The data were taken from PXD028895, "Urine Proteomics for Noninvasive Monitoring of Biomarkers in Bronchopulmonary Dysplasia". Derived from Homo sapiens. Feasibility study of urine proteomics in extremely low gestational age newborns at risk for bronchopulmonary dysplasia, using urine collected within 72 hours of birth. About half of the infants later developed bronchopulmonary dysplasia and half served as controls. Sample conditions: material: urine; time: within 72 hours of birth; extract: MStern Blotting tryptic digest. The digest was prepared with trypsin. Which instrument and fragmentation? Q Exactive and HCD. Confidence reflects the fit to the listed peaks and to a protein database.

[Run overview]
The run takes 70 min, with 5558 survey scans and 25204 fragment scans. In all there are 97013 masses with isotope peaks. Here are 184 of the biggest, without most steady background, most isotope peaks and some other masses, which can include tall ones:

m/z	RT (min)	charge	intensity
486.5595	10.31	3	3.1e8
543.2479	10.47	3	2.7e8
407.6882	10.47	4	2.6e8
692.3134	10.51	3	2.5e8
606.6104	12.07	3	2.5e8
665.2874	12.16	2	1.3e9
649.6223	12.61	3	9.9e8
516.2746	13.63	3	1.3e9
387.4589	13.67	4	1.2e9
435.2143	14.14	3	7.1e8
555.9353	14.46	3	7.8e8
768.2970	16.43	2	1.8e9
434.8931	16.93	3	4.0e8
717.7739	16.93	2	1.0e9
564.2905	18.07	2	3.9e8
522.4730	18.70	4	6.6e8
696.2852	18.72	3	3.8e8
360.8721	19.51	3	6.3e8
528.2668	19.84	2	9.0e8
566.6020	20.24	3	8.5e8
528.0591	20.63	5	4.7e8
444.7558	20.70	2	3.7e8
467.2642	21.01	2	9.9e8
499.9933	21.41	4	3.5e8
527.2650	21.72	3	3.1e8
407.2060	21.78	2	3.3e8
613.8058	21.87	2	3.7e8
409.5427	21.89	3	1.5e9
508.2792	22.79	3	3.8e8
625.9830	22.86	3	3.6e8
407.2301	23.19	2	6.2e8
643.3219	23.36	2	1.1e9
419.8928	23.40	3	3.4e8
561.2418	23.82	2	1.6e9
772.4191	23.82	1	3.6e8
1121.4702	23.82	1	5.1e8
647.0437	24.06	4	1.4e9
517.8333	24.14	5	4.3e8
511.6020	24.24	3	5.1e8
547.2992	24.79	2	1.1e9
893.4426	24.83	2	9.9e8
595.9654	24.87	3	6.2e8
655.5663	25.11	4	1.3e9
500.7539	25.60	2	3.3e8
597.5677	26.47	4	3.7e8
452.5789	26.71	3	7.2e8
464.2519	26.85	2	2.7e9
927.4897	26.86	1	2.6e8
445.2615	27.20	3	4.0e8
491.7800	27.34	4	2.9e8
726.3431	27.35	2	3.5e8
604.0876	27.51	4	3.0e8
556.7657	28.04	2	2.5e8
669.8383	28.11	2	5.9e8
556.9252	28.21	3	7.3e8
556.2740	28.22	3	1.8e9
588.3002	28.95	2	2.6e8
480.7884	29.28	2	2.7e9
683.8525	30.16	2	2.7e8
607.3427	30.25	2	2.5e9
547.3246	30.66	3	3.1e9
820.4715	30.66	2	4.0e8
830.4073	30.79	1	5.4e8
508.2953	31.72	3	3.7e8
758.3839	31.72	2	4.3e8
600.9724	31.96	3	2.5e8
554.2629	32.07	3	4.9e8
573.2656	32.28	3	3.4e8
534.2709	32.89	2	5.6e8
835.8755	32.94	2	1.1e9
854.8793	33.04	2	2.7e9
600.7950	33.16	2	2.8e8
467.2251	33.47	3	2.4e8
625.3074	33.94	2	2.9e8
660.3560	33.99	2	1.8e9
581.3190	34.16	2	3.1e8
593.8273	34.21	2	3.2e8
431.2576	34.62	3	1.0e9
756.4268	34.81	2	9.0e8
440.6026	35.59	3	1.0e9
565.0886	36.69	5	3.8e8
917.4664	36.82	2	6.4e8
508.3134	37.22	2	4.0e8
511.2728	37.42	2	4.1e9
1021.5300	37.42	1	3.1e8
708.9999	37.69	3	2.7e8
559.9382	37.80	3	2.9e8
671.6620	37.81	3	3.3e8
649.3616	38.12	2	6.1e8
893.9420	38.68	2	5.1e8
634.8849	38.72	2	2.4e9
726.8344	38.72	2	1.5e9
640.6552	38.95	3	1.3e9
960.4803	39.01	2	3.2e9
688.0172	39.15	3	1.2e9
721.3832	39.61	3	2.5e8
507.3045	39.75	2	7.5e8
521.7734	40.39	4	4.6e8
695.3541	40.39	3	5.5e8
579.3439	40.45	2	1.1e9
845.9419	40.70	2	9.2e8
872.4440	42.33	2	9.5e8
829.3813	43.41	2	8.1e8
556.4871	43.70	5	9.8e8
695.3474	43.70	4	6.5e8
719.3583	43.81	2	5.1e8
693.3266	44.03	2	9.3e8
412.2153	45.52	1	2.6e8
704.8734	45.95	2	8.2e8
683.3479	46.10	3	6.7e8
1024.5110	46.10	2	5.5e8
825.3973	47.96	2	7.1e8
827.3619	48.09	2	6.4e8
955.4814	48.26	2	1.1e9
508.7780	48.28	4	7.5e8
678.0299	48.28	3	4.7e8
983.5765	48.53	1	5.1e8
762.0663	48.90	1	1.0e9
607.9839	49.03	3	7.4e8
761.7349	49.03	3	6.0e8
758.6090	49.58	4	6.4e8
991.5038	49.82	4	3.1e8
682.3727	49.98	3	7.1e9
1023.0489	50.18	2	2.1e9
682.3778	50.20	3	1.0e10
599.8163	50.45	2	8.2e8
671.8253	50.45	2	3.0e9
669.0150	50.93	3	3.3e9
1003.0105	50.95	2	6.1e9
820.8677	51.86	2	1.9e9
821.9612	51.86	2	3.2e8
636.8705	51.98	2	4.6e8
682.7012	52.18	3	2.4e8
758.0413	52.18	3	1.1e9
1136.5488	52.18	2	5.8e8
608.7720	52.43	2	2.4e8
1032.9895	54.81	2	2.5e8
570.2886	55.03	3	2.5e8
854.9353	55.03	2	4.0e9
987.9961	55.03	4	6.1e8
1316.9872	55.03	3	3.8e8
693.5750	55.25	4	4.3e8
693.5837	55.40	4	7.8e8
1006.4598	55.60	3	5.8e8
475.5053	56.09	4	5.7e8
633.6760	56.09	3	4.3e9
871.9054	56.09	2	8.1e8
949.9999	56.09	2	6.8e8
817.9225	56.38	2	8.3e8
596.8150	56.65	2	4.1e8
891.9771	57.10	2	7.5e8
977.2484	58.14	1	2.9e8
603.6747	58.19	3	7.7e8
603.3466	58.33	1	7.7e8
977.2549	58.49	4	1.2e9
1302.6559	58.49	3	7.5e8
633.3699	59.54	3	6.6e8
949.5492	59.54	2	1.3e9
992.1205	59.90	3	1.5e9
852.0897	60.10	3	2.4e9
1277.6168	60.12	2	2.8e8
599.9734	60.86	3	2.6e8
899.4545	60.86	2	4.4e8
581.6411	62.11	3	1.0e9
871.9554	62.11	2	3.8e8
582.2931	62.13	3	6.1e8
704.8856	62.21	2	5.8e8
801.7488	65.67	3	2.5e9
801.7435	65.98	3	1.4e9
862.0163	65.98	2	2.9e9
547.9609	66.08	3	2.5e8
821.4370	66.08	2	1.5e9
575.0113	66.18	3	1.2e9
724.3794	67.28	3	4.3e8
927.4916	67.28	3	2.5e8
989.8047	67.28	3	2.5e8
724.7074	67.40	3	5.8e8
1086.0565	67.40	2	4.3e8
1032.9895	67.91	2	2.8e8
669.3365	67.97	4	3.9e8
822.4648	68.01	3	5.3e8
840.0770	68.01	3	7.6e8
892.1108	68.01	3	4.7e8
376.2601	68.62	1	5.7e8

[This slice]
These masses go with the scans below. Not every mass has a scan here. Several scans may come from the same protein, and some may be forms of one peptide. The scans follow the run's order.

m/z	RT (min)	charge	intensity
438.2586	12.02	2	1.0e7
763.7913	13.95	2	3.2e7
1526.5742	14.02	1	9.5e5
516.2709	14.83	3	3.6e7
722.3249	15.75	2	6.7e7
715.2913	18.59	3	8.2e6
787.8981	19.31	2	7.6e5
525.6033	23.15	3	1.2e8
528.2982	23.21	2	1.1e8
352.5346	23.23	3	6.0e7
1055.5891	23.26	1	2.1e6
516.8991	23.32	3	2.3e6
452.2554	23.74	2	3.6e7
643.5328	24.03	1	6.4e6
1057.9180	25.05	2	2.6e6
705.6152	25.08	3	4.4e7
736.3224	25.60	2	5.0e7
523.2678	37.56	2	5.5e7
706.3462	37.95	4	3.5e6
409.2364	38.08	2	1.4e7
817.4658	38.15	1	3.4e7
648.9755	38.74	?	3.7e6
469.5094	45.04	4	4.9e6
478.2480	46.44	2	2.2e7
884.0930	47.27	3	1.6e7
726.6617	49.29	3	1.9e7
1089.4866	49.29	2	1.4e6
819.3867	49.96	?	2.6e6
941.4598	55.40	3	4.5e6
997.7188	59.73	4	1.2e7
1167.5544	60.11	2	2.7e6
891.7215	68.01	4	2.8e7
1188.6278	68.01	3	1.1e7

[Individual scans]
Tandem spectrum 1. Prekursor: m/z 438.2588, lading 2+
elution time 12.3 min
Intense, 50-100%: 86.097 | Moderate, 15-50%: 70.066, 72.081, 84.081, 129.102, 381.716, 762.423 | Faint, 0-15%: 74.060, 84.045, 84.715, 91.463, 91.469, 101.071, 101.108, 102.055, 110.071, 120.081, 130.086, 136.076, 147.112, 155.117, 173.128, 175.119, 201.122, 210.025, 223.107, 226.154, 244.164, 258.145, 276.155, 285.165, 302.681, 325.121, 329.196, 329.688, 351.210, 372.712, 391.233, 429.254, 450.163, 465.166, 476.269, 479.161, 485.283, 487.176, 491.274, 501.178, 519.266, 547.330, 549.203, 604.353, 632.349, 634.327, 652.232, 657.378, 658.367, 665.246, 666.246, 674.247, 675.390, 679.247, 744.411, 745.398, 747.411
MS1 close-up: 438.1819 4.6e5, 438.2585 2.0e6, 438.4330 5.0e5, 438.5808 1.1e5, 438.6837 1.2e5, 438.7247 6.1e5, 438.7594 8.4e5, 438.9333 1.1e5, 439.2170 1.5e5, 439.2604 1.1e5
Suggested sequence: LSQRFPK (confident)
Source protein: Albumin (ALB, P02768)
Annotation: {"70.066": "Imm-P", "84.045": "Imm-Q-NH3", "84.081": "Imm-K-NH3", "86.097": "Imm-L/I", "101.071": "Imm-Q", "101.108": "Imm-K", "120.081": "Imm-F", "129.102": "y1-H2O", "130.086": "y1-NH3", "147.112": "y1", "173.128": "a2", "201.122": "b2", "226.154": "y2-H2O", "244.164": "y2", "285.165": "QR internal", "329.688": "y5-NH3(2+)", "372.712": "y6-H2O(2+)", "381.716": "y6(2+)", "391.233": "y3", "429.254": "p-H2O(2+)", "485.283": "b4", "519.266": "SQRF internal", "547.330": "y4", "604.353": "a5", "632.349": "b5", "658.367": "y5-NH3", "675.390": "y5", "744.411": "y6-H2O", "745.398": "y6-NH3", "762.423": "y6"}

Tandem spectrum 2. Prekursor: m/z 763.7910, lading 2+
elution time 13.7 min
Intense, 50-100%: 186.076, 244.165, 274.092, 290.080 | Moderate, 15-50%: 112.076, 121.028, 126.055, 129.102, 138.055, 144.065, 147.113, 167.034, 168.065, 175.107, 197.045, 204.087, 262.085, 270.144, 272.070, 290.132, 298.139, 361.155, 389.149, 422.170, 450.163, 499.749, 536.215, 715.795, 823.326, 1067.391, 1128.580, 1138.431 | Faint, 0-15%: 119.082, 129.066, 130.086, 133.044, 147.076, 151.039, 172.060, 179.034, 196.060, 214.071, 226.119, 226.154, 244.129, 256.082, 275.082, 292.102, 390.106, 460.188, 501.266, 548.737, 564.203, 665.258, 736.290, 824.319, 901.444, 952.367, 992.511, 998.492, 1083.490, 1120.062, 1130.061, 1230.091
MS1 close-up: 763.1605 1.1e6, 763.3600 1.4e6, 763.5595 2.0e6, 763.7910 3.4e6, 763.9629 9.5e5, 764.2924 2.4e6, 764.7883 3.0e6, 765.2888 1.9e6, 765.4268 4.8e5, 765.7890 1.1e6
Suggested sequence: (+27.99)-TC(+57.02)VADESAENC(+57.02)DK (probable)
Source protein: Albumin (ALB, P02768)
Annotation: {"129.102": "y1-H2O", "130.086": "y1-NH3", "133.044": "Imm-C(cam)", "147.113": "y1", "244.129": "y2-H2O", "262.085": "a2", "272.070": "b2-H2O", "290.080": "b2", "361.155": "a3", "389.149": "b3", "390.106": "NC(+57.02)D internal", "422.170": "y3", "460.188": "b4", "536.215": "y4", "665.258": "y5", "736.290": "y6", "823.326": "y7", "952.367": "y8", "1067.391": "y9", "1138.431": "y10"}

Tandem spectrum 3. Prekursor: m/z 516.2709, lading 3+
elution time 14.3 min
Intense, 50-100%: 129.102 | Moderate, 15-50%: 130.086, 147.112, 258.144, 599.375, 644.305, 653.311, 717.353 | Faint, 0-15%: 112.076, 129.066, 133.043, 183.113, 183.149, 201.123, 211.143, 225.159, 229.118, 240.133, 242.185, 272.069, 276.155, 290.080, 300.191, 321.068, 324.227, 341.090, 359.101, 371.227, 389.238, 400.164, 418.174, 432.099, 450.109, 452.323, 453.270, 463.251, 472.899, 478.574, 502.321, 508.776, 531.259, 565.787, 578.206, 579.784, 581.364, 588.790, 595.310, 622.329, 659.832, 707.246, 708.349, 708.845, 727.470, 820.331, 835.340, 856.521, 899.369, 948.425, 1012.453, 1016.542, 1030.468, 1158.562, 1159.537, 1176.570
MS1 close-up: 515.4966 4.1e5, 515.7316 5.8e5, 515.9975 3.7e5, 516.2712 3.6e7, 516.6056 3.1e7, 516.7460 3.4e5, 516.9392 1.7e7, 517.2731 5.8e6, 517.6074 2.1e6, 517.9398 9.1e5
Suggested sequence: LKEC(+57.02)C(+57.02)EKPLLEK (confident)
Source protein: Albumin (ALB, P02768)
Annotation: {"129.102": "y1-H2O", "130.086": "y1-NH3", "133.043": "Imm-C(cam)", "147.112": "y1", "183.149": "PL-CO internal", "211.143": "PL internal", "225.159": "b2-NH3", "242.185": "b2", "258.144": "y2-H2O", "272.069": "EC(+57.02)-H2O internal", "276.155": "y2", "290.080": "EC(+57.02) internal", "300.191": "y5(2+)", "321.068": "C(+57.02)C(+57.02) internal", "324.227": "PLL internal", "371.227": "b3", "389.238": "y3", "400.164": "KEC(+57.02)-H2O internal", "418.174": "KEC(+57.02) internal", "432.099": "EC(+57.02)C(+57.02)-H2O internal", "450.109": "EC(+57.02)C(+57.02) internal", "452.323": "KPLL internal", "453.270": "PLLE internal", "478.574": "y11(3+)", "502.321": "y4", "508.776": "y8(2+)", "531.259": "b4", "578.206": "KEC(+57.02)C(+57.02) internal", "579.784": "b9(2+)", "581.364": "y5-H2O", "588.790": "y9(2+)", "599.375": "y5", "644.305": "y10-H2O(2+)", "653.311": "y10(2+)", "708.349": "y11-H2O(2+)", "708.845": "y11-NH3(2+)", "717.353": "y11(2+)", "727.470": "y6", "820.331": "b6", "948.425": "b7", "1016.542": "y8", "1158.562": "b9", "1159.537": "y9-NH3", "1176.570": "y9"}

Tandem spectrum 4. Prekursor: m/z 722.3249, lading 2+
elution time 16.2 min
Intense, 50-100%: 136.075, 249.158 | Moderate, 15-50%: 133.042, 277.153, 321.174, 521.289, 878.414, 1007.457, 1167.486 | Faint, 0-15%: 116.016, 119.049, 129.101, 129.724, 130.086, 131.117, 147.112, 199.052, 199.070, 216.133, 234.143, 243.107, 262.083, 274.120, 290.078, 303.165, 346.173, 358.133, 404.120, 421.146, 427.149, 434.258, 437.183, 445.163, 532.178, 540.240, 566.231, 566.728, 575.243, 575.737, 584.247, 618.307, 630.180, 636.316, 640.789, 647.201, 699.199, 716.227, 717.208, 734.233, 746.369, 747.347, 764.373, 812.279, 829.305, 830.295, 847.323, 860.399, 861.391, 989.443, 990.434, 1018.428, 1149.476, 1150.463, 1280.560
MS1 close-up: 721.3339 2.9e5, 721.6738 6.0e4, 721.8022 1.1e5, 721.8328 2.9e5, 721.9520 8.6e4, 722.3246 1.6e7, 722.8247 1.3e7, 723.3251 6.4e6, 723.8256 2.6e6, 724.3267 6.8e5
Suggested sequence: YIC(+57.02)ENQDSISSK (confident)
Source protein: Albumin (ALB, P02768)
Annotation: {"129.101": "y1-H2O", "130.086": "y1-NH3", "133.042": "Imm-C(cam)", "136.075": "Imm-Y", "147.112": "y1", "216.133": "y2-H2O", "234.143": "y2", "243.107": "NQ internal", "249.158": "a2", "262.083": "C(+57.02)E-CO internal", "274.120": "IC(+57.02) internal", "277.153": "b2", "290.078": "C(+57.02)E internal", "303.165": "y3-H2O", "321.174": "y3", "358.133": "NQD internal", "404.120": "C(+57.02)EN internal", "434.258": "y4", "437.183": "b3", "445.163": "NQDS internal", "521.289": "y5", "532.178": "C(+57.02)ENQ internal", "575.243": "y10-H2O(2+)", "575.737": "y10-NH3(2+)", "584.247": "y10(2+)", "618.307": "y6-H2O", "636.316": "y6", "640.789": "y11(2+)", "746.369": "y7-H2O", "747.347": "y7-NH3", "764.373": "y7", "860.399": "y8-H2O", "861.391": "y8-NH3", "878.414": "y8", "989.443": "y9-H2O", "990.434": "y9-NH3", "1007.457": "y9", "1149.476": "y10-H2O", "1150.463": "y10-NH3", "1167.486": "y10", "1280.560": "y11"}

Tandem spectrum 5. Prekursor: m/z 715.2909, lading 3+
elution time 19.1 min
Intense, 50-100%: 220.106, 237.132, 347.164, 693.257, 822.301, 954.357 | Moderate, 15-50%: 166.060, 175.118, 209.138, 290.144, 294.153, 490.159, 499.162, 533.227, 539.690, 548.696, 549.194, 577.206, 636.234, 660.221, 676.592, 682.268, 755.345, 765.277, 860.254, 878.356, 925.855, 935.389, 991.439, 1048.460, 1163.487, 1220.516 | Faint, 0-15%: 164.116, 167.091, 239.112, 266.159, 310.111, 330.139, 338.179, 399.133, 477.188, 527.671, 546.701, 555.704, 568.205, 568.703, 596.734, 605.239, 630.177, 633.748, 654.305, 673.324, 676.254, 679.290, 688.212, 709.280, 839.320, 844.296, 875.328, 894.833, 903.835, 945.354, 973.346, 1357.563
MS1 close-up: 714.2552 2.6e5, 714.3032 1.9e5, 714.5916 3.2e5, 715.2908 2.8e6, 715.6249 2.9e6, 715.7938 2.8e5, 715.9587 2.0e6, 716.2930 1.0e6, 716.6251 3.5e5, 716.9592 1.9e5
Suggested sequence: VHTEC(+57.02)C(+57.02)HGDLLEC(+57.02)ADD(+57.02)R (possible) / VHTEC(+57.02)C(+57.02)HGDLLEC(+57.02)AD(+57.02)DR (unlikely)
Source protein: Albumin (ALB, P02768), if the peptide is right
Annotation under the best match: {"175.118": "y1", "209.138": "a2", "237.132": "b2", "239.112": "HT internal", "310.111": "HGD internal", "330.139": "y2-NH3", "338.179": "b3", "347.164": "y2", "533.227": "y4", "539.690": "b9-H2O(2+)", "548.696": "b9(2+)", "549.194": "b9(2+) iso1", "605.239": "b10(2+)", "679.290": "y11(2+)", "693.257": "y5", "709.280": "p-H2O(3+)", "822.301": "y6", "839.320": "y13(2+)", "894.833": "y14-H2O(2+)", "903.835": "y14(2+)", "935.389": "y7", "945.354": "y15-H2O(2+)", "954.357": "y15(2+)", "1048.460": "y8", "1163.487": "y9", "1220.516": "y10", "1357.563": "y11"}

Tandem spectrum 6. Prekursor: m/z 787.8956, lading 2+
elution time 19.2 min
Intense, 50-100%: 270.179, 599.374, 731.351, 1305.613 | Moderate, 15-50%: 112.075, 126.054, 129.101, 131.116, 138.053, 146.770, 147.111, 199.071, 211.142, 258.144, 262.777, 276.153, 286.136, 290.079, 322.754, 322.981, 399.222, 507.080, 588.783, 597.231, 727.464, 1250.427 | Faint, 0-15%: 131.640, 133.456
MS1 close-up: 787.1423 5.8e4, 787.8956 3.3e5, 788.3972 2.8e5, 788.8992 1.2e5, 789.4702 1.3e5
Compared with scan 3, this peptide measures about 27.99 Da heavier. Recurring here: scan 3's y1, y2, y5, y6 and y9(2+). Shifted by that mass, divided by the ion's charge: scan 3's b2 to 270.179, b3 to 399.222, y11(2+) to 731.351.
Suggested sequence: LK(+27.99)EC(+57.02)C(+57.02)EKPLLEK (likely) / (+27.99)-LKEC(+57.02)C(+57.02)EKPLLEK (unlikely)
Source protein: Albumin (ALB, P02768)
Annotation under the best match: {"129.101": "y1-H2O", "147.111": "y1", "211.142": "PL internal", "258.144": "y2-H2O", "270.179": "b2", "276.153": "y2", "286.136": "K(+27.99)E internal", "290.079": "EC(+57.02) internal", "399.222": "b3", "588.783": "y9(2+)", "599.374": "y5", "727.464": "y6", "731.351": "y11(2+)", "1305.613": "y10"}

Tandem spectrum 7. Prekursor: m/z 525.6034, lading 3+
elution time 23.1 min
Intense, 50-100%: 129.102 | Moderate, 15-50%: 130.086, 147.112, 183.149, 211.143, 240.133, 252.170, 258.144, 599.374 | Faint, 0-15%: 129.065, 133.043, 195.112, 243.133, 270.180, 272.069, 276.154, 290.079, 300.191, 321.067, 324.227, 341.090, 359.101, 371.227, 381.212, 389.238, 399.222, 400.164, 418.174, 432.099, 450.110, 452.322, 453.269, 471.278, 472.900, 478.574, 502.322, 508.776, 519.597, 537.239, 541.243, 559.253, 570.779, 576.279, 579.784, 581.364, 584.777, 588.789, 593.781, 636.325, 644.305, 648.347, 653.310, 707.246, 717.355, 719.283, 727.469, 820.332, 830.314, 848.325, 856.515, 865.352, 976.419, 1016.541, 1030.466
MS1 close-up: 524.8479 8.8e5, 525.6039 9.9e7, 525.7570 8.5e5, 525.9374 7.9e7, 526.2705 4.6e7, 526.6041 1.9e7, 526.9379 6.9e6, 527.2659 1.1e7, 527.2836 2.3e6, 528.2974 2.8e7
Against scan 3, this peptide measures about 28.00 Da heavier. Shared peaks include that scan's y5(2+), y6, y8, y8(2+), y9(2+), y10(2+), y11(2+) and y11(3+). Moved by the same mass: scan 3's b2 to 270.180, b3 to 399.222, b4 to 559.253, b6 to 848.325, b7 to 976.419.
Suggested sequence: (+27.99)-LKEC(+57.02)C(+57.02)EKPLLEK (probable)
Source protein: Albumin (ALB, P02768)
Annotation: {"129.102": "y1-H2O", "130.086": "y1-NH3", "133.043": "Imm-C(cam)", "147.112": "y1", "183.149": "PL-CO internal", "211.143": "PL internal", "243.133": "LE internal", "252.170": "b2-H2O", "258.144": "y2-H2O", "270.180": "b2", "272.069": "EC(+57.02)-H2O internal", "276.154": "y2", "290.079": "EC(+57.02) internal", "300.191": "y5(2+)", "321.067": "C(+57.02)C(+57.02) internal", "324.227": "PLL internal", "371.227": "a3", "381.212": "b3-H2O", "389.238": "y3", "399.222": "b3", "400.164": "KEC(+57.02)-H2O internal", "418.174": "KEC(+57.02) internal", "432.099": "EC(+57.02)C(+57.02)-H2O internal", "450.110": "EC(+57.02)C(+57.02) internal", "452.322": "KPLL internal", "453.269": "PLLE internal", "478.574": "y11(3+)", "502.322": "y4", "508.776": "y8(2+)", "519.597": "p-H2O(3+)", "537.239": "b8(2+)", "541.243": "b4-H2O", "559.253": "b4", "579.784": "y9-H2O(2+)", "581.364": "y5-H2O", "584.777": "b9-H2O(2+)", "588.789": "y9(2+)", "593.781": "b9(2+)", "599.374": "y5", "644.305": "y10-H2O(2+)", "653.310": "y10(2+)", "717.355": "y11(2+)", "719.283": "b5", "727.469": "y6", "820.332": "a6", "830.314": "b6-H2O", "848.325": "b6", "856.515": "y7", "976.419": "b7", "1016.541": "y8"}

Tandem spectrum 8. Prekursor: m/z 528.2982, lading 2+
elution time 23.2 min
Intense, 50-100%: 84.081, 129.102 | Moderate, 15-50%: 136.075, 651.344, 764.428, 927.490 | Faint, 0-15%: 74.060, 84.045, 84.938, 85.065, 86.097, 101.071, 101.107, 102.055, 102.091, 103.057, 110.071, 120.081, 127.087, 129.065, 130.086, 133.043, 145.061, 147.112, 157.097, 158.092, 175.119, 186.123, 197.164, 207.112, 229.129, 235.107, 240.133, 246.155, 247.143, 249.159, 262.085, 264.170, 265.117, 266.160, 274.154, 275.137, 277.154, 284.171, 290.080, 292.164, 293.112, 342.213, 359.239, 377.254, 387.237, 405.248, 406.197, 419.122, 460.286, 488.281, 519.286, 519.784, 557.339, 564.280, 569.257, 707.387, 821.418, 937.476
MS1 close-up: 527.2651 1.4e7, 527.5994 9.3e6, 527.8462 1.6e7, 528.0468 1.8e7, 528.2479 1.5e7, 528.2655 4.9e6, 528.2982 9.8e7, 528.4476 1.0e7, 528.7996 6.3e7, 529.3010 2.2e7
Suggested sequence: KYLYEIAR (confident)
Source protein: Albumin (ALB, P02768)
Annotation: {"84.045": "Imm-E-H2O", "84.081": "Imm-K-NH3", "86.097": "Imm-L/I", "101.107": "a1", "102.055": "Imm-E", "103.057": "Imm-E iso1", "136.075": "Imm-Y", "158.092": "y1-NH3", "175.119": "y1", "229.129": "y2-NH3", "246.155": "y2", "264.170": "a2", "274.154": "b2-H2O", "275.137": "b2-NH3", "292.164": "b2", "342.213": "y3-NH3", "359.239": "y3", "377.254": "a3", "387.237": "b3-H2O", "405.248": "b3", "406.197": "LYE internal", "488.281": "y4", "519.286": "p-H2O(2+)", "519.784": "p-NH3(2+)", "569.257": "YLYE internal", "651.344": "y5", "764.428": "y6", "927.490": "y7"}

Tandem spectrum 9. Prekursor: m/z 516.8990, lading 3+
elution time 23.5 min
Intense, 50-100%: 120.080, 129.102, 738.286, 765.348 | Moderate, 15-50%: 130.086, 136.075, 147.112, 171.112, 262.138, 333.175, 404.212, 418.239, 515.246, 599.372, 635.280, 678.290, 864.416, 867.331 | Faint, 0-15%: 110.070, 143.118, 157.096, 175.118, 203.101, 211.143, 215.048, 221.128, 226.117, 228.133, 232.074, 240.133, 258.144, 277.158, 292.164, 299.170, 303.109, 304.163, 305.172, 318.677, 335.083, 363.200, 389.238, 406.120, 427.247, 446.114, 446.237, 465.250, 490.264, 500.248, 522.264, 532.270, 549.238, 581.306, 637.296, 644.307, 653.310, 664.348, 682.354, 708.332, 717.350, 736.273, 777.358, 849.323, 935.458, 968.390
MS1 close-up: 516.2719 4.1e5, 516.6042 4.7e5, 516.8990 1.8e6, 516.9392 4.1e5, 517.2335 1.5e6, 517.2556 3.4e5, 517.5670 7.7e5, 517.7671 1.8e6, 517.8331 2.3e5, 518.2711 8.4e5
Suggested sequence: YKAAFTECCQAADK (confident)
Source protein: Albumin (ALB, P02768)
Annotation: {"120.080": "Imm-F", "129.102": "y1-H2O", "130.086": "y1-NH3", "136.075": "Imm-Y", "147.112": "y1", "232.074": "CQ internal", "262.138": "y2", "292.164": "b2", "303.109": "CQA internal", "333.175": "y3", "335.083": "CCQ internal", "363.200": "b3", "404.212": "y4", "406.120": "CCQA internal", "515.246": "y5-NH3", "532.270": "y5", "581.306": "b5", "635.280": "y6", "664.348": "b6-H2O", "682.354": "b6", "738.286": "y7", "849.323": "y8-H2O", "867.331": "y8"}

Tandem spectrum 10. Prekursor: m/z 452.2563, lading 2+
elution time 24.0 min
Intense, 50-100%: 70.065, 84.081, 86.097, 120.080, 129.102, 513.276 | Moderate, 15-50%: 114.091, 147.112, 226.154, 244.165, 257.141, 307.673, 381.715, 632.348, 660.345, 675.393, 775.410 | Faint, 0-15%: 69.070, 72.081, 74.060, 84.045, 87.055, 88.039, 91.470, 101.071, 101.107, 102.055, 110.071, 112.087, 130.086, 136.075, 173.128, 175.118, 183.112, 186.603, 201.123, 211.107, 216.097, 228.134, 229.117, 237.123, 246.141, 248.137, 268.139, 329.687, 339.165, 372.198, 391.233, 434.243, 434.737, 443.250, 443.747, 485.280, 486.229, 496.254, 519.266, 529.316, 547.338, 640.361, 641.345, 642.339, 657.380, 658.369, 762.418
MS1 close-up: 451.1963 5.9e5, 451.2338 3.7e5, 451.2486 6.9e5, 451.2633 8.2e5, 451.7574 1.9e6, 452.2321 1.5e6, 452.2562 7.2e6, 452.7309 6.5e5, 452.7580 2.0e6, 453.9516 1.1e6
Against scan 1, this peptide measures about 28.00 Da heavier. Shared peaks include scan 1's y1, y2, y3, y4, y5, y6 and y6(2+). Moved by the same mass: that scan's b2 to 229.117, b4 to 513.276, b5 to 660.345.
Suggested sequence: (+27.99)-LSQRFPK (probable)
Source protein: Albumin (ALB, P02768)
Annotation: {"70.065": "Imm-P", "84.045": "Imm-Q-NH3", "84.081": "Imm-K-NH3", "86.097": "Imm-L/I", "101.071": "Imm-Q", "101.107": "Imm-K", "112.087": "Imm-R-NH3", "114.091": "a1", "120.080": "Imm-F", "129.102": "y1-H2O", "130.086": "y1-NH3", "147.112": "y1", "201.123": "a2", "211.107": "b2-H2O", "216.097": "SQ internal", "226.154": "y2-H2O", "229.117": "b2", "244.165": "y2", "248.137": "b4-H2O(2+)", "257.141": "b4(2+)", "329.687": "y5-NH3(2+)", "339.165": "b3-H2O", "372.198": "SQR internal", "381.715": "y6(2+)", "391.233": "y3", "443.250": "p-H2O(2+)", "443.747": "p-NH3(2+)", "485.280": "a4", "496.254": "b4-NH3", "513.276": "b4", "519.266": "SQRF internal", "547.338": "y4", "632.348": "a5", "642.339": "b5-H2O", "658.369": "y5-NH3", "660.345": "b5", "675.393": "y5", "762.418": "y6"}

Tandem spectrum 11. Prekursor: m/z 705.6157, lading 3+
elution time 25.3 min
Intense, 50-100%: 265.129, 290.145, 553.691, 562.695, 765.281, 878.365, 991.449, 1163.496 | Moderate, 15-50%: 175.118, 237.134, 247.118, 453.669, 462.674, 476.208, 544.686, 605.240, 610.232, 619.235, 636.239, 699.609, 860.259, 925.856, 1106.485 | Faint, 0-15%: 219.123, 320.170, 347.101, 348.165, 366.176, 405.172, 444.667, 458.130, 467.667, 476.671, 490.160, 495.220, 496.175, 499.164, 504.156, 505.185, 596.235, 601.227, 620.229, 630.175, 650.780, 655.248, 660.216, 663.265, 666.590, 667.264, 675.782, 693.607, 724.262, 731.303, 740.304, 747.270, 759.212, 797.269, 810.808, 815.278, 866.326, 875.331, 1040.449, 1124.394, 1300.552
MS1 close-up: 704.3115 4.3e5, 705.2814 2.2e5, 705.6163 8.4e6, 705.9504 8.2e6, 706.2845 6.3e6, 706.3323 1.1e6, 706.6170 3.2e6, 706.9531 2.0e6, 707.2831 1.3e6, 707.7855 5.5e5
Suggested sequence: (+27.99)-VHTEC(+57.02)C(+57.02)HGDLLEC(+57.02)ADDR (probable)
Source protein: Albumin (ALB, P02768)
Annotation: {"175.118": "y1", "237.134": "a2", "247.118": "b2-H2O", "265.129": "b2", "290.145": "y2", "347.101": "C(+57.02)AD internal", "348.165": "b3-H2O", "366.176": "b3", "405.172": "y3", "458.130": "C(+57.02)C(+57.02)H internal", "467.667": "b7-H2O(2+)", "476.208": "y4", "476.671": "b7(2+)", "495.220": "b4", "496.175": "b8-H2O(2+)", "505.185": "b8(2+)", "553.691": "b9-H2O(2+)", "562.695": "b9(2+)", "610.232": "b10-H2O(2+)", "619.235": "b10(2+)", "636.239": "y5", "650.780": "y11(2+)", "655.248": "b5", "675.782": "b11(2+)", "699.609": "p-H2O(3+)", "731.303": "b12-H2O(2+)", "740.304": "b12(2+)", "747.270": "y6-H2O", "765.281": "y6", "797.269": "b6-H2O", "810.808": "y13(2+)", "815.278": "b6", "866.326": "y14-H2O(2+)", "875.331": "y14(2+)", "878.365": "y7", "925.856": "y15(2+)", "991.449": "y8", "1106.485": "y9", "1124.394": "b9", "1163.496": "y10", "1300.552": "y11"}

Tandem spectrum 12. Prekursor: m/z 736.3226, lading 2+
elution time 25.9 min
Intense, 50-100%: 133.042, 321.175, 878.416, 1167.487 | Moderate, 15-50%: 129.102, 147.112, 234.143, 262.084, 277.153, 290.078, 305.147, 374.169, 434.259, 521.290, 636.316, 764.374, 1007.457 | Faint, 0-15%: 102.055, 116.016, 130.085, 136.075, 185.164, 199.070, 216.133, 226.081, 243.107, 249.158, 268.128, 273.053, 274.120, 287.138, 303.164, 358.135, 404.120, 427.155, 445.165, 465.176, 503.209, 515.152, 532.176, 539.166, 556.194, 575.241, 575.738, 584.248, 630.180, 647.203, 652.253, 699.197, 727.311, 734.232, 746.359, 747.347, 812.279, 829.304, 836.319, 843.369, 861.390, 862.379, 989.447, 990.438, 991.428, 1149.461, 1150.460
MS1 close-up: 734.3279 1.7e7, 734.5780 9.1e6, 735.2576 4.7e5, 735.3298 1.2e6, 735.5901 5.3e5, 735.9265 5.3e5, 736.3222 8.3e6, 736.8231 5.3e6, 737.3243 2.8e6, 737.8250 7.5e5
Relative to scan 4, the neutral mass is about 28.00 Da heavier. Shared peaks include that scan's y4, y5, y6, y7, y8, y9, y10 and y10(2+). Moved by the same mass: scan 4's b2 to 305.147, b3 to 465.176.
Suggested sequence: (+27.99)-YIC(+57.02)ENQDSISSK (likely)
Source protein: Albumin (ALB, P02768), if the peptide is right
Annotation: {"102.055": "Imm-E", "129.102": "y1-H2O", "130.085": "y1-NH3", "133.042": "Imm-C(cam)", "136.075": "Imm-Y", "147.112": "y1", "216.133": "y2-H2O", "234.143": "y2", "243.107": "NQ internal", "262.084": "C(+57.02)E-CO internal", "274.120": "IC(+57.02) internal", "277.153": "a2", "287.138": "b2-H2O", "290.078": "C(+57.02)E internal", "303.164": "y3-H2O", "305.147": "b2", "321.175": "y3", "358.135": "NQD internal", "404.120": "C(+57.02)EN internal", "434.259": "y4", "445.165": "NQDS internal", "465.176": "b3", "521.290": "y5", "532.176": "C(+57.02)ENQ internal", "575.241": "y10-H2O(2+)", "575.738": "y10-NH3(2+)", "584.248": "y10(2+)", "636.316": "y6", "727.311": "p-H2O(2+)", "746.359": "y7-H2O", "747.347": "y7-NH3", "764.374": "y7", "836.319": "b6", "861.390": "y8-NH3", "878.416": "y8", "989.447": "y9-H2O", "990.438": "y9-NH3", "1007.457": "y9", "1150.460": "y10-NH3", "1167.487": "y10"}

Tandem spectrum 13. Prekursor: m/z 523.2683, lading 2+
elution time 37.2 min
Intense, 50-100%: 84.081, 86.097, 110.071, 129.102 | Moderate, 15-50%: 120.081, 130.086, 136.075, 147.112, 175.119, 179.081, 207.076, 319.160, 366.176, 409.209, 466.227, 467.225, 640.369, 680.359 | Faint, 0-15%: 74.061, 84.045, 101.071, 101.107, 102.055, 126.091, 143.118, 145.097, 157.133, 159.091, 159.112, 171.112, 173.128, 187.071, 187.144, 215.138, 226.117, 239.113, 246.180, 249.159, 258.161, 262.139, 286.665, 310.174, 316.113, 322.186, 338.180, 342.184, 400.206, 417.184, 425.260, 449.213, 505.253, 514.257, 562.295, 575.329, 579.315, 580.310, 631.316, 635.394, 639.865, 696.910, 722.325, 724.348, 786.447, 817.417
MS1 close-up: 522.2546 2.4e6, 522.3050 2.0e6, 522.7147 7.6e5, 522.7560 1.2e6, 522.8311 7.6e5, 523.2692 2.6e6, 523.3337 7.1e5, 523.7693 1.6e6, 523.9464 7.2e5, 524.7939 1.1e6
Suggested sequence: (+27.99)-SLHTLFGDK (likely) / S(+27.99)LHTLFGDK (unlikely)
Source protein: Albumin (ALB, P02768)
Annotation under the best match: {"74.061": "Imm-T", "84.081": "Imm-K-NH3", "86.097": "Imm-L/I", "101.107": "Imm-K", "110.071": "Imm-H", "120.081": "Imm-F", "129.102": "y1-H2O", "130.086": "y1-NH3", "147.112": "y1", "187.144": "TL-CO internal", "215.138": "TL internal", "239.113": "HT internal", "262.139": "y2", "319.160": "y3", "338.180": "a3", "366.176": "b3", "400.206": "y7-H2O(2+)", "409.209": "y7(2+)", "449.213": "b4-H2O", "466.227": "y4", "467.225": "b4", "562.295": "b5-H2O", "579.315": "y5", "580.310": "b5", "680.359": "y6", "817.417": "y7"}

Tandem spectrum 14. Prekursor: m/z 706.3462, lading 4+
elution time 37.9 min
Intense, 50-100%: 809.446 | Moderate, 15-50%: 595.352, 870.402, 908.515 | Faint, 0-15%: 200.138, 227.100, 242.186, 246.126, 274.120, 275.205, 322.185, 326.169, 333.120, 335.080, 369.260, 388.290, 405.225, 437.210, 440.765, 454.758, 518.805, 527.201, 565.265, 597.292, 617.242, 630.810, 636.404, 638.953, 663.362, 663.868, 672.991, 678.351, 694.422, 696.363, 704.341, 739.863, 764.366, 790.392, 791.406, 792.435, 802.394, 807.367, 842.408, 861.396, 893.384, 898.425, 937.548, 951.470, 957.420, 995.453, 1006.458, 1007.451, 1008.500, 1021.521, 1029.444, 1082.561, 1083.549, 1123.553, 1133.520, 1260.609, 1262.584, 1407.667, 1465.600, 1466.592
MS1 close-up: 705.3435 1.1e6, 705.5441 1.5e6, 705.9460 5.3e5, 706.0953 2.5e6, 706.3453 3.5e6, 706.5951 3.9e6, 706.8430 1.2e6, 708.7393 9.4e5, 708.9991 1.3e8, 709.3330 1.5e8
Suggested sequence: LVRPEVDVM(+15.99)C(+57.02)T(+27.99)AFHDNEETFLKK (probable)
Source protein: Albumin (ALB, P02768)
Annotation: {"227.100": "PE internal", "242.186": "LK internal", "275.205": "y2", "326.169": "PEV internal", "369.260": "b3", "388.290": "y3", "405.225": "b7(2+)", "454.758": "b8(2+)", "595.352": "b5", "630.810": "y10(2+)", "636.404": "y5", "638.953": "y15(3+)", "694.422": "b6", "704.341": "y11(2+)", "739.863": "y12(2+)", "809.446": "b7", "908.515": "b8", "1007.451": "y16(2+)", "1029.444": "b17(2+)", "1123.553": "y9", "1260.609": "y10", "1407.667": "y11"}

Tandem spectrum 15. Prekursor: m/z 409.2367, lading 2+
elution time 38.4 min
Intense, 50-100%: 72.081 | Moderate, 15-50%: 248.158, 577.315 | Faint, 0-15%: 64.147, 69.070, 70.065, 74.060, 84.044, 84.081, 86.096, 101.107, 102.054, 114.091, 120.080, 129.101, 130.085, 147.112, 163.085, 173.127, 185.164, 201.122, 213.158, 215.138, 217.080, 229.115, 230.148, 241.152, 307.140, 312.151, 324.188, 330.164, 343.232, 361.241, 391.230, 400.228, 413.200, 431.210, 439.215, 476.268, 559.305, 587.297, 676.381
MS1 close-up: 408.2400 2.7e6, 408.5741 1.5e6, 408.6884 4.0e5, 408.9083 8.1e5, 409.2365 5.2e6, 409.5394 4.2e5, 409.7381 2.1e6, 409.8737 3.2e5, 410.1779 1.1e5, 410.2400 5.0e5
Suggested sequence: (+27.99)-LVTDLTK (probable)
Source protein: Albumin (ALB, P02768)
Annotation: {"72.081": "Imm-V", "74.060": "Imm-T", "84.081": "Imm-K-NH3", "86.096": "Imm-L/I", "101.107": "Imm-K", "114.091": "a1", "129.101": "y1-H2O", "130.085": "y1-NH3", "147.112": "y1", "173.127": "VT-CO internal", "201.122": "VT internal", "213.158": "a2", "215.138": "LT internal", "217.080": "TD internal", "229.115": "DL internal", "230.148": "y2-H2O", "241.152": "b2", "248.158": "y2", "312.151": "TDL-H2O internal", "324.188": "b3-H2O", "330.164": "TDL internal", "343.232": "y3-H2O", "361.241": "y3", "400.228": "p-H2O(2+)", "431.210": "TDLT internal", "439.215": "b4-H2O", "476.268": "y4", "559.305": "y5-H2O", "577.315": "y5", "676.381": "y6"}

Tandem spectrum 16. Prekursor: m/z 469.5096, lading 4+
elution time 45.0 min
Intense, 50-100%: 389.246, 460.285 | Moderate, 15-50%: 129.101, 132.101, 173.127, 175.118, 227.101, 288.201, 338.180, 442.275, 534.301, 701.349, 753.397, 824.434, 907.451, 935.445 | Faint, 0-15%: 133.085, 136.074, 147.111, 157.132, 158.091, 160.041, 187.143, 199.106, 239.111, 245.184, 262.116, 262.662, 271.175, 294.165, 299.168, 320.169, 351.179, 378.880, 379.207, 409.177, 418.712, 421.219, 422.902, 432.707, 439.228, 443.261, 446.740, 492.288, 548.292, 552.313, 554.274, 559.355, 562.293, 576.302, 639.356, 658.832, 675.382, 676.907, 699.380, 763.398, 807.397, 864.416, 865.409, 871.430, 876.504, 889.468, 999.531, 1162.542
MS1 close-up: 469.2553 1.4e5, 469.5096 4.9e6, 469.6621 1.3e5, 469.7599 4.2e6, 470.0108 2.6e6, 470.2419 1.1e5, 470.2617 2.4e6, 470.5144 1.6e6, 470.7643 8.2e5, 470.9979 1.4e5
Suggested sequence: SLHTLFGDKLCTVATLR (confident)
Source protein: Albumin (ALB, P02768)
Annotation: {"158.091": "y1-NH3", "173.127": "a2", "175.118": "y1", "239.111": "HT internal", "271.175": "y2-NH3", "288.201": "y2", "320.169": "b3-H2O", "338.180": "b3", "389.246": "y3", "421.219": "b4-H2O", "439.228": "b4", "442.275": "y4-H2O", "443.261": "y4-NH3", "460.285": "y4", "534.301": "b5-H2O", "548.292": "b10-NH3(2+)", "552.313": "b5", "559.355": "y5", "658.832": "b12(2+)", "699.380": "b6", "763.398": "y7", "871.430": "b8", "876.504": "y8", "999.531": "b9"}

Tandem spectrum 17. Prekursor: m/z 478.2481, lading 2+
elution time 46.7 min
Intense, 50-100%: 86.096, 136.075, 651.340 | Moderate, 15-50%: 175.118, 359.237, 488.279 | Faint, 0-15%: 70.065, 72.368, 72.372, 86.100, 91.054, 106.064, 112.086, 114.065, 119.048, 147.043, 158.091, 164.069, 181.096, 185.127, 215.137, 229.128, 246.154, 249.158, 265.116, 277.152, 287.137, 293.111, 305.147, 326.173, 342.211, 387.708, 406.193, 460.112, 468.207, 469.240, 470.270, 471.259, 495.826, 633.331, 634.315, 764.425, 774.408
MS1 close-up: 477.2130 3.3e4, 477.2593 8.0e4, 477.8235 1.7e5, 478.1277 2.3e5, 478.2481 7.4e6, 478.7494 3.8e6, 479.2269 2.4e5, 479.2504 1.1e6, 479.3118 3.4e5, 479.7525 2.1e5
Compared with scan 8, the neutral mass is about 100.10 Da lighter. Shared peaks include scan 8's y1, y2, y3, y4, y5 and y6. Shifted by that mass: that scan's b3 to 305.147 (b2 here).
Suggested sequence: (+27.99)-YLYEIAR (likely)
Source protein: Albumin (ALB, P02768), if the peptide is right
Annotation: {"86.096": "Imm-L/I", "112.086": "Imm-R-NH3", "136.075": "Imm-Y", "158.091": "y1-NH3", "164.069": "a1", "175.118": "y1", "185.127": "IA internal", "229.128": "y2-NH3", "246.154": "y2", "265.116": "YE-CO internal", "277.152": "a2", "287.137": "b2-H2O", "293.111": "YE internal", "305.147": "b2", "326.173": "y5(2+)", "342.211": "y3-NH3", "359.237": "y3", "406.193": "LYE internal", "468.207": "b3", "469.240": "p-H2O(2+)", "470.270": "y4-H2O", "488.279": "y4", "633.331": "y5-H2O", "634.315": "y5-NH3", "651.340": "y5", "764.425": "y6"}

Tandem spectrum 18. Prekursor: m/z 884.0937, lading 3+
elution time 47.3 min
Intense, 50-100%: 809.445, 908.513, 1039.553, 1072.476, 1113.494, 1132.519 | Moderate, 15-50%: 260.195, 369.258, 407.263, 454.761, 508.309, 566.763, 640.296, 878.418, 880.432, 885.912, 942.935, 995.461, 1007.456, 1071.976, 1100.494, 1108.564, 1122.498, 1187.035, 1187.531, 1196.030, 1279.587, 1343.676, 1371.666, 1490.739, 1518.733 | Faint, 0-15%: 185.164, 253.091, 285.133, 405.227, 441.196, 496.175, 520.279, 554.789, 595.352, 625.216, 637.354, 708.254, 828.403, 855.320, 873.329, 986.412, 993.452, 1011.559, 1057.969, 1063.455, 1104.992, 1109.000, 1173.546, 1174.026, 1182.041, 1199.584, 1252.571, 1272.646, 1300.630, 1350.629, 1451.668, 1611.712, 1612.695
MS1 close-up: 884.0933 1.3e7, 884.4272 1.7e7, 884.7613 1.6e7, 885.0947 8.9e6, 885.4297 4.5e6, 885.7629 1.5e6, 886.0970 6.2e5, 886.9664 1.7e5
Relative to scan 14, this peptide measures about 172.10 Da lighter. Recurring here: scan 14's b3, b5, b7, b7(2+), b8 and b8(2+).
Suggested sequence: LVRPEVDVMC(+57.02)TAFHDNEETFLK (confident)
Source protein: Albumin (ALB, P02768)
Annotation: {"185.164": "a2", "253.091": "HD internal", "260.195": "y2", "285.133": "FH internal", "369.258": "b3", "405.227": "b7(2+)", "407.263": "y3", "441.196": "PEVD internal", "454.761": "b8(2+)", "496.175": "HDNE internal", "508.309": "y4", "520.279": "b9(2+)", "566.763": "y9(2+)", "595.352": "b5", "637.354": "y5", "640.296": "y10(2+)", "809.445": "b7", "828.403": "b14(2+)", "878.418": "p-NH3(3+)", "880.432": "y7", "885.912": "b15(2+)", "908.513": "b8", "942.935": "b16(2+)", "995.461": "y8", "1007.456": "b17(2+)", "1011.559": "a9", "1039.553": "b9", "1063.455": "b18-NH3(2+)", "1071.976": "b18(2+)", "1072.476": "b18(2+) iso1", "1113.494": "b19-H2O(2+)", "1122.498": "b19(2+)", "1132.519": "y9", "1187.035": "b20-H2O(2+)", "1187.531": "b20-H2O(2+) iso1", "1196.030": "b20(2+)", "1199.584": "b10", "1252.571": "b21(2+)", "1279.587": "y10", "1300.630": "b11", "1343.676": "a12", "1350.629": "y11", "1371.666": "b12", "1451.668": "y12", "1490.739": "a13", "1518.733": "b13", "1611.712": "y13"}

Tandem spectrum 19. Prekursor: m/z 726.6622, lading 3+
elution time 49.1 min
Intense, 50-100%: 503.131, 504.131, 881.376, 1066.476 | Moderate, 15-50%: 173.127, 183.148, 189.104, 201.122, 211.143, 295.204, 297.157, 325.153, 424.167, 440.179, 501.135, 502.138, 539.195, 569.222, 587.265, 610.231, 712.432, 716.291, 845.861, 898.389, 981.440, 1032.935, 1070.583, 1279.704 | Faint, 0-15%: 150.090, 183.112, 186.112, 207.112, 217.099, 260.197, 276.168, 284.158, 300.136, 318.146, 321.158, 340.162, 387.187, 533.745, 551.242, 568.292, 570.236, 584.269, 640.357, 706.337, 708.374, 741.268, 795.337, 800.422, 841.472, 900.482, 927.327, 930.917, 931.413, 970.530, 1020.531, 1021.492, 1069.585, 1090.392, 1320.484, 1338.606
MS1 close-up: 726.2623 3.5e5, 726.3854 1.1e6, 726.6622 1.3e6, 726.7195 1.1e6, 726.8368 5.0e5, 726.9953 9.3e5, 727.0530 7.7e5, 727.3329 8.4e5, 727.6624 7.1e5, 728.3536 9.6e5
Suggested sequence: LCTVATLRETYGEMADCCAK (confident)
Source protein: Albumin (ALB, P02768)
Annotation: {"189.104": "a2", "201.122": "y2-NH3", "217.099": "b2", "300.136": "b3-H2O", "318.146": "b3", "321.158": "y3", "424.167": "y4", "539.195": "y5", "610.231": "y6", "741.268": "y7", "795.337": "y14(2+)", "845.861": "y15(2+)", "881.376": "y16(2+)", "927.327": "y9", "930.917": "y17(2+)", "931.413": "y17(2+) iso1", "981.440": "y18(2+)", "1032.935": "y19(2+)", "1090.392": "y10", "1320.484": "y12"}

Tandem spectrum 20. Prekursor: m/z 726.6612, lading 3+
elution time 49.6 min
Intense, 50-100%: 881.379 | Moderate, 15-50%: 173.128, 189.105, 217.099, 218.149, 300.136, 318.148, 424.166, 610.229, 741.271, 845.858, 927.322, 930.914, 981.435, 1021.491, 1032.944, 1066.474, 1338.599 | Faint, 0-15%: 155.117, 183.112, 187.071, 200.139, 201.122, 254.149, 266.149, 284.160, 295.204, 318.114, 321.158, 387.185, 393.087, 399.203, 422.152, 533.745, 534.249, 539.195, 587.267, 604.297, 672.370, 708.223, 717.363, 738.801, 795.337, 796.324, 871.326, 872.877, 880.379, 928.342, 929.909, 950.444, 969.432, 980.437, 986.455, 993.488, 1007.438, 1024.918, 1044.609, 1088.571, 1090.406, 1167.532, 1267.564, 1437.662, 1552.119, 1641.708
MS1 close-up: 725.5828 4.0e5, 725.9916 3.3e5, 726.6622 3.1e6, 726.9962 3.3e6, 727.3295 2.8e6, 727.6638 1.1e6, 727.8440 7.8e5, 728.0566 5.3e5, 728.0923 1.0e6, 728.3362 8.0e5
The same precursor as scan 19. Recurring here: that scan's y9, y10, y14(2+), y15(2+), y16(2+), y17(2+), y18(2+) and y19(2+).
Suggested sequence: LCTVATLRETYGEMADCCAK (confident)
Source protein: Albumin (ALB, P02768)
Annotation: {"187.071": "GE internal", "189.105": "a2", "200.139": "y2-H2O", "201.122": "y2-NH3", "217.099": "b2", "218.149": "y2", "300.136": "b3-H2O", "318.148": "b3", "321.158": "y3", "393.087": "ADCC internal", "399.203": "b4-H2O", "424.166": "y4", "539.195": "y5", "610.229": "y6", "738.801": "y13(2+)", "741.271": "y7", "795.337": "y14(2+)", "845.858": "y15(2+)", "872.877": "y16-NH3(2+)", "881.379": "y16(2+)", "927.322": "y9", "930.914": "y17(2+)", "981.435": "y18(2+)", "1007.438": "b19-H2O(2+)", "1032.944": "y19(2+)", "1088.571": "b10", "1090.406": "y10"}

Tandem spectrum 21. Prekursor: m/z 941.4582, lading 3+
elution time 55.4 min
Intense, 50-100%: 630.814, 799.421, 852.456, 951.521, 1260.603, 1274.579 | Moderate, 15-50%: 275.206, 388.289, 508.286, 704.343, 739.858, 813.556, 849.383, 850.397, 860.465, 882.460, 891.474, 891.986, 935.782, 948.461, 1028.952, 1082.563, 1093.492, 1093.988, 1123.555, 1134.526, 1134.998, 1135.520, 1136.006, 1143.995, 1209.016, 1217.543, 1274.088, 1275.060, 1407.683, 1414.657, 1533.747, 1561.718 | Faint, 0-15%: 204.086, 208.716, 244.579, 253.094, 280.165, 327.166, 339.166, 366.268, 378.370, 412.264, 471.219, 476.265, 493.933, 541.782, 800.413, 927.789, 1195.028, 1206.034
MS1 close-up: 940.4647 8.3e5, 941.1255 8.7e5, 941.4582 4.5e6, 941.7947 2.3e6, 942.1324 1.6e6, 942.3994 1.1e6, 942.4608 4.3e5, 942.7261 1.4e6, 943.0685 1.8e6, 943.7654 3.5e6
Suggested sequence: not identified

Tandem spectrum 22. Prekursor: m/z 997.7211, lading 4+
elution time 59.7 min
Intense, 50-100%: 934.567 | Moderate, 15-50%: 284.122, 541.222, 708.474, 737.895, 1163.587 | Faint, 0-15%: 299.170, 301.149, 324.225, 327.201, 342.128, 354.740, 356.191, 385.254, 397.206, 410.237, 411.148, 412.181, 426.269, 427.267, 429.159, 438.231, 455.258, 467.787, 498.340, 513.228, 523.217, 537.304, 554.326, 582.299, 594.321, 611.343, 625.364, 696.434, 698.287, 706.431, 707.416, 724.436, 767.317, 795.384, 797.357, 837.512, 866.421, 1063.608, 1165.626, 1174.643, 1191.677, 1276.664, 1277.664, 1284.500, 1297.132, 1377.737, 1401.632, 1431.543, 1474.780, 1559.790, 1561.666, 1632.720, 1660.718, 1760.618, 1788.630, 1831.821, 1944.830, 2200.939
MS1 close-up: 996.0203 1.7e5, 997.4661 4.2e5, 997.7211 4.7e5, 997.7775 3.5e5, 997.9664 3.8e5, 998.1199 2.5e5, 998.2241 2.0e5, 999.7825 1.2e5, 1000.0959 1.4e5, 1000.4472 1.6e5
Suggested sequence: C(+57.02)EKPLLEKSHC(+57.02)IAEVENDEM(+15.99)PADLPSLAADFVESK (possible) / C(+57.02)EKP(+15.99)LLEKSHC(+57.02)IAEVENDEMPADLPSLAADFVESK (unlikely)
Source protein: Albumin (ALB, P02768), if the peptide is right
Annotation under the best match: {"582.299": "y11(2+)", "795.384": "y7", "866.421": "y8", "1163.587": "y11", "1276.664": "y12", "1277.664": "y12 iso1", "1559.790": "y15"}

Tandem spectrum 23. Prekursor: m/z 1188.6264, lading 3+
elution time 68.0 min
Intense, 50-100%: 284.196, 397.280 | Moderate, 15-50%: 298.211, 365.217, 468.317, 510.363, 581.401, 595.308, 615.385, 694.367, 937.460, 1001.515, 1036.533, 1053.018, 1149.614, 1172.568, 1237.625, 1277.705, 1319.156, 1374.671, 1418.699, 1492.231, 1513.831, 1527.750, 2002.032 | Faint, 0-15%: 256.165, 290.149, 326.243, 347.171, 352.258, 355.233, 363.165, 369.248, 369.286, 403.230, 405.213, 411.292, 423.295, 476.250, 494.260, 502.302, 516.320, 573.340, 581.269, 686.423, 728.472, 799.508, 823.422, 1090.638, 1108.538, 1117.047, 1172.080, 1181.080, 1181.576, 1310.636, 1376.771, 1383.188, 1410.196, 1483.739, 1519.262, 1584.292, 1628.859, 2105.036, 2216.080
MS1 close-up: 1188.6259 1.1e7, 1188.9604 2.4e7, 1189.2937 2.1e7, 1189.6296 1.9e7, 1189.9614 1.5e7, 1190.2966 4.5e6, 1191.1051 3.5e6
Suggested sequence: ALVLIAFAQYLQQCPFEDHVKLVNEVTEFAK (confident)
Source protein: Albumin (ALB, P02768)
Annotation: {"284.196": "b3", "290.149": "AFA internal", "298.211": "LIA internal", "326.243": "LVL internal", "347.171": "FAQ internal", "363.165": "AQY internal", "365.217": "y3", "369.286": "a4", "397.280": "b4", "403.230": "IAFA internal", "405.213": "QYL internal", "476.250": "y4-H2O", "494.260": "y4", "510.363": "b5", "581.401": "b6", "595.308": "y5", "728.472": "b7", "799.508": "b8", "823.422": "y7", "937.460": "y8", "1001.515": "y17(2+)", "1036.533": "y9", "1053.018": "y18(2+)", "1108.538": "y19-NH3(2+)", "1117.047": "y19(2+)", "1149.614": "y10", "1172.080": "y20-H2O(2+)", "1172.568": "y20-NH3(2+)", "1181.080": "y20(2+)", "1181.576": "y20(2+) iso1", "1237.625": "y21(2+)", "1277.705": "y11", "1310.636": "y22-NH3(2+)", "1319.156": "y22(2+)", "1374.671": "y23-NH3(2+)", "1376.771": "y12", "1383.188": "y23(2+)", "1410.196": "y24-NH3(2+)", "1418.699": "y24(2+)", "1492.231": "y25(2+)", "1513.831": "y13", "1527.750": "y26(2+)", "1584.292": "y27(2+)", "1628.859": "y14", "2002.032": "y17", "2105.036": "y18", "2216.080": "y19-NH3"}

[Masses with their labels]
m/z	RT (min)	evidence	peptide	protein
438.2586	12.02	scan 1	LSQRFPK	ALB
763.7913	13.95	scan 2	(+27.99)-TC(+57.02)VADESAENC(+57.02)DK	ALB
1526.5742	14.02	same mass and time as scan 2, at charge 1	(+27.99)-TC(+57.02)VADESAENC(+57.02)DK	ALB
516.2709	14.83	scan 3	LKEC(+57.02)C(+57.02)EKPLLEK	ALB
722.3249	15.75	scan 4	YIC(+57.02)ENQDSISSK	ALB
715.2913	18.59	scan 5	VHTEC(+57.02)C(+57.02)HGDLLEC(+57.02)ADD(+57.02)R (uncertain)	ALB, if the peptide is right
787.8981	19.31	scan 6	LK(+27.99)EC(+57.02)C(+57.02)EKPLLEK (site uncertain)	ALB
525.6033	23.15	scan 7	(+27.99)-LKEC(+57.02)C(+57.02)EKPLLEK	ALB
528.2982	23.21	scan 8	KYLYEIAR	ALB
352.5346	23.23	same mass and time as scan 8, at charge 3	KYLYEIAR	ALB
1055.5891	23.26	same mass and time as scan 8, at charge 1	KYLYEIAR	ALB
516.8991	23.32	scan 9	YKAAFTECCQAADK	ALB
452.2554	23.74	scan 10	(+27.99)-LSQRFPK	ALB
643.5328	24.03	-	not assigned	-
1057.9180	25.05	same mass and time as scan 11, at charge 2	(+27.99)-VHTEC(+57.02)C(+57.02)HGDLLEC(+57.02)ADDR	ALB
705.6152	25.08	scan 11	(+27.99)-VHTEC(+57.02)C(+57.02)HGDLLEC(+57.02)ADDR	ALB
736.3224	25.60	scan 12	(+27.99)-YIC(+57.02)ENQDSISSK (uncertain)	ALB, if the peptide is right
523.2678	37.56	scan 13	(+27.99)-SLHTLFGDK (site uncertain)	ALB
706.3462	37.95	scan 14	LVRPEVDVM(+15.99)C(+57.02)T(+27.99)AFHDNEETFLKK	ALB
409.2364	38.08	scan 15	(+27.99)-LVTDLTK	ALB
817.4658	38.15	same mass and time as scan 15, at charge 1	(+27.99)-LVTDLTK	ALB
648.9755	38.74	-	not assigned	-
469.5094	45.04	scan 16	SLHTLFGDKLCTVATLR	ALB
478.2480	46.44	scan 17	(+27.99)-YLYEIAR (uncertain)	ALB, if the peptide is right
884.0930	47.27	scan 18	LVRPEVDVMC(+57.02)TAFHDNEETFLK	ALB
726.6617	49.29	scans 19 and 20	LCTVATLRETYGEMADCCAK	ALB
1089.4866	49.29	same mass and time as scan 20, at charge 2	LCTVATLRETYGEMADCCAK	ALB
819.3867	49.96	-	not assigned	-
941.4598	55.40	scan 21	not assigned	-
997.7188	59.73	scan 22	C(+57.02)EKPLLEKSHC(+57.02)IAEVENDEM(+15.99)PADLPSLAADFVESK (only a guess)	ALB, if the peptide is right
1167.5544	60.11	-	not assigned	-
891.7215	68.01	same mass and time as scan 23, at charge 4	ALVLIAFAQYLQQCPFEDHVKLVNEVTEFAK	ALB
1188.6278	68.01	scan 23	ALVLIAFAQYLQQCPFEDHVKLVNEVTEFAK	ALB

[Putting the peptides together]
- Scans 1, 2, 3, 4, 6, 7, 8, 9, 10, 11, 13, 14, 15, 16, 18, 19, 20 and 23: 14 peptides of Albumin (ALB, P02768). These scans cover residues 45-117, 139-168, 185-198, 243-249, 258-281 and 287-310 of its 609 residues. Scans 5, 12, 17 and 22 may belong here too.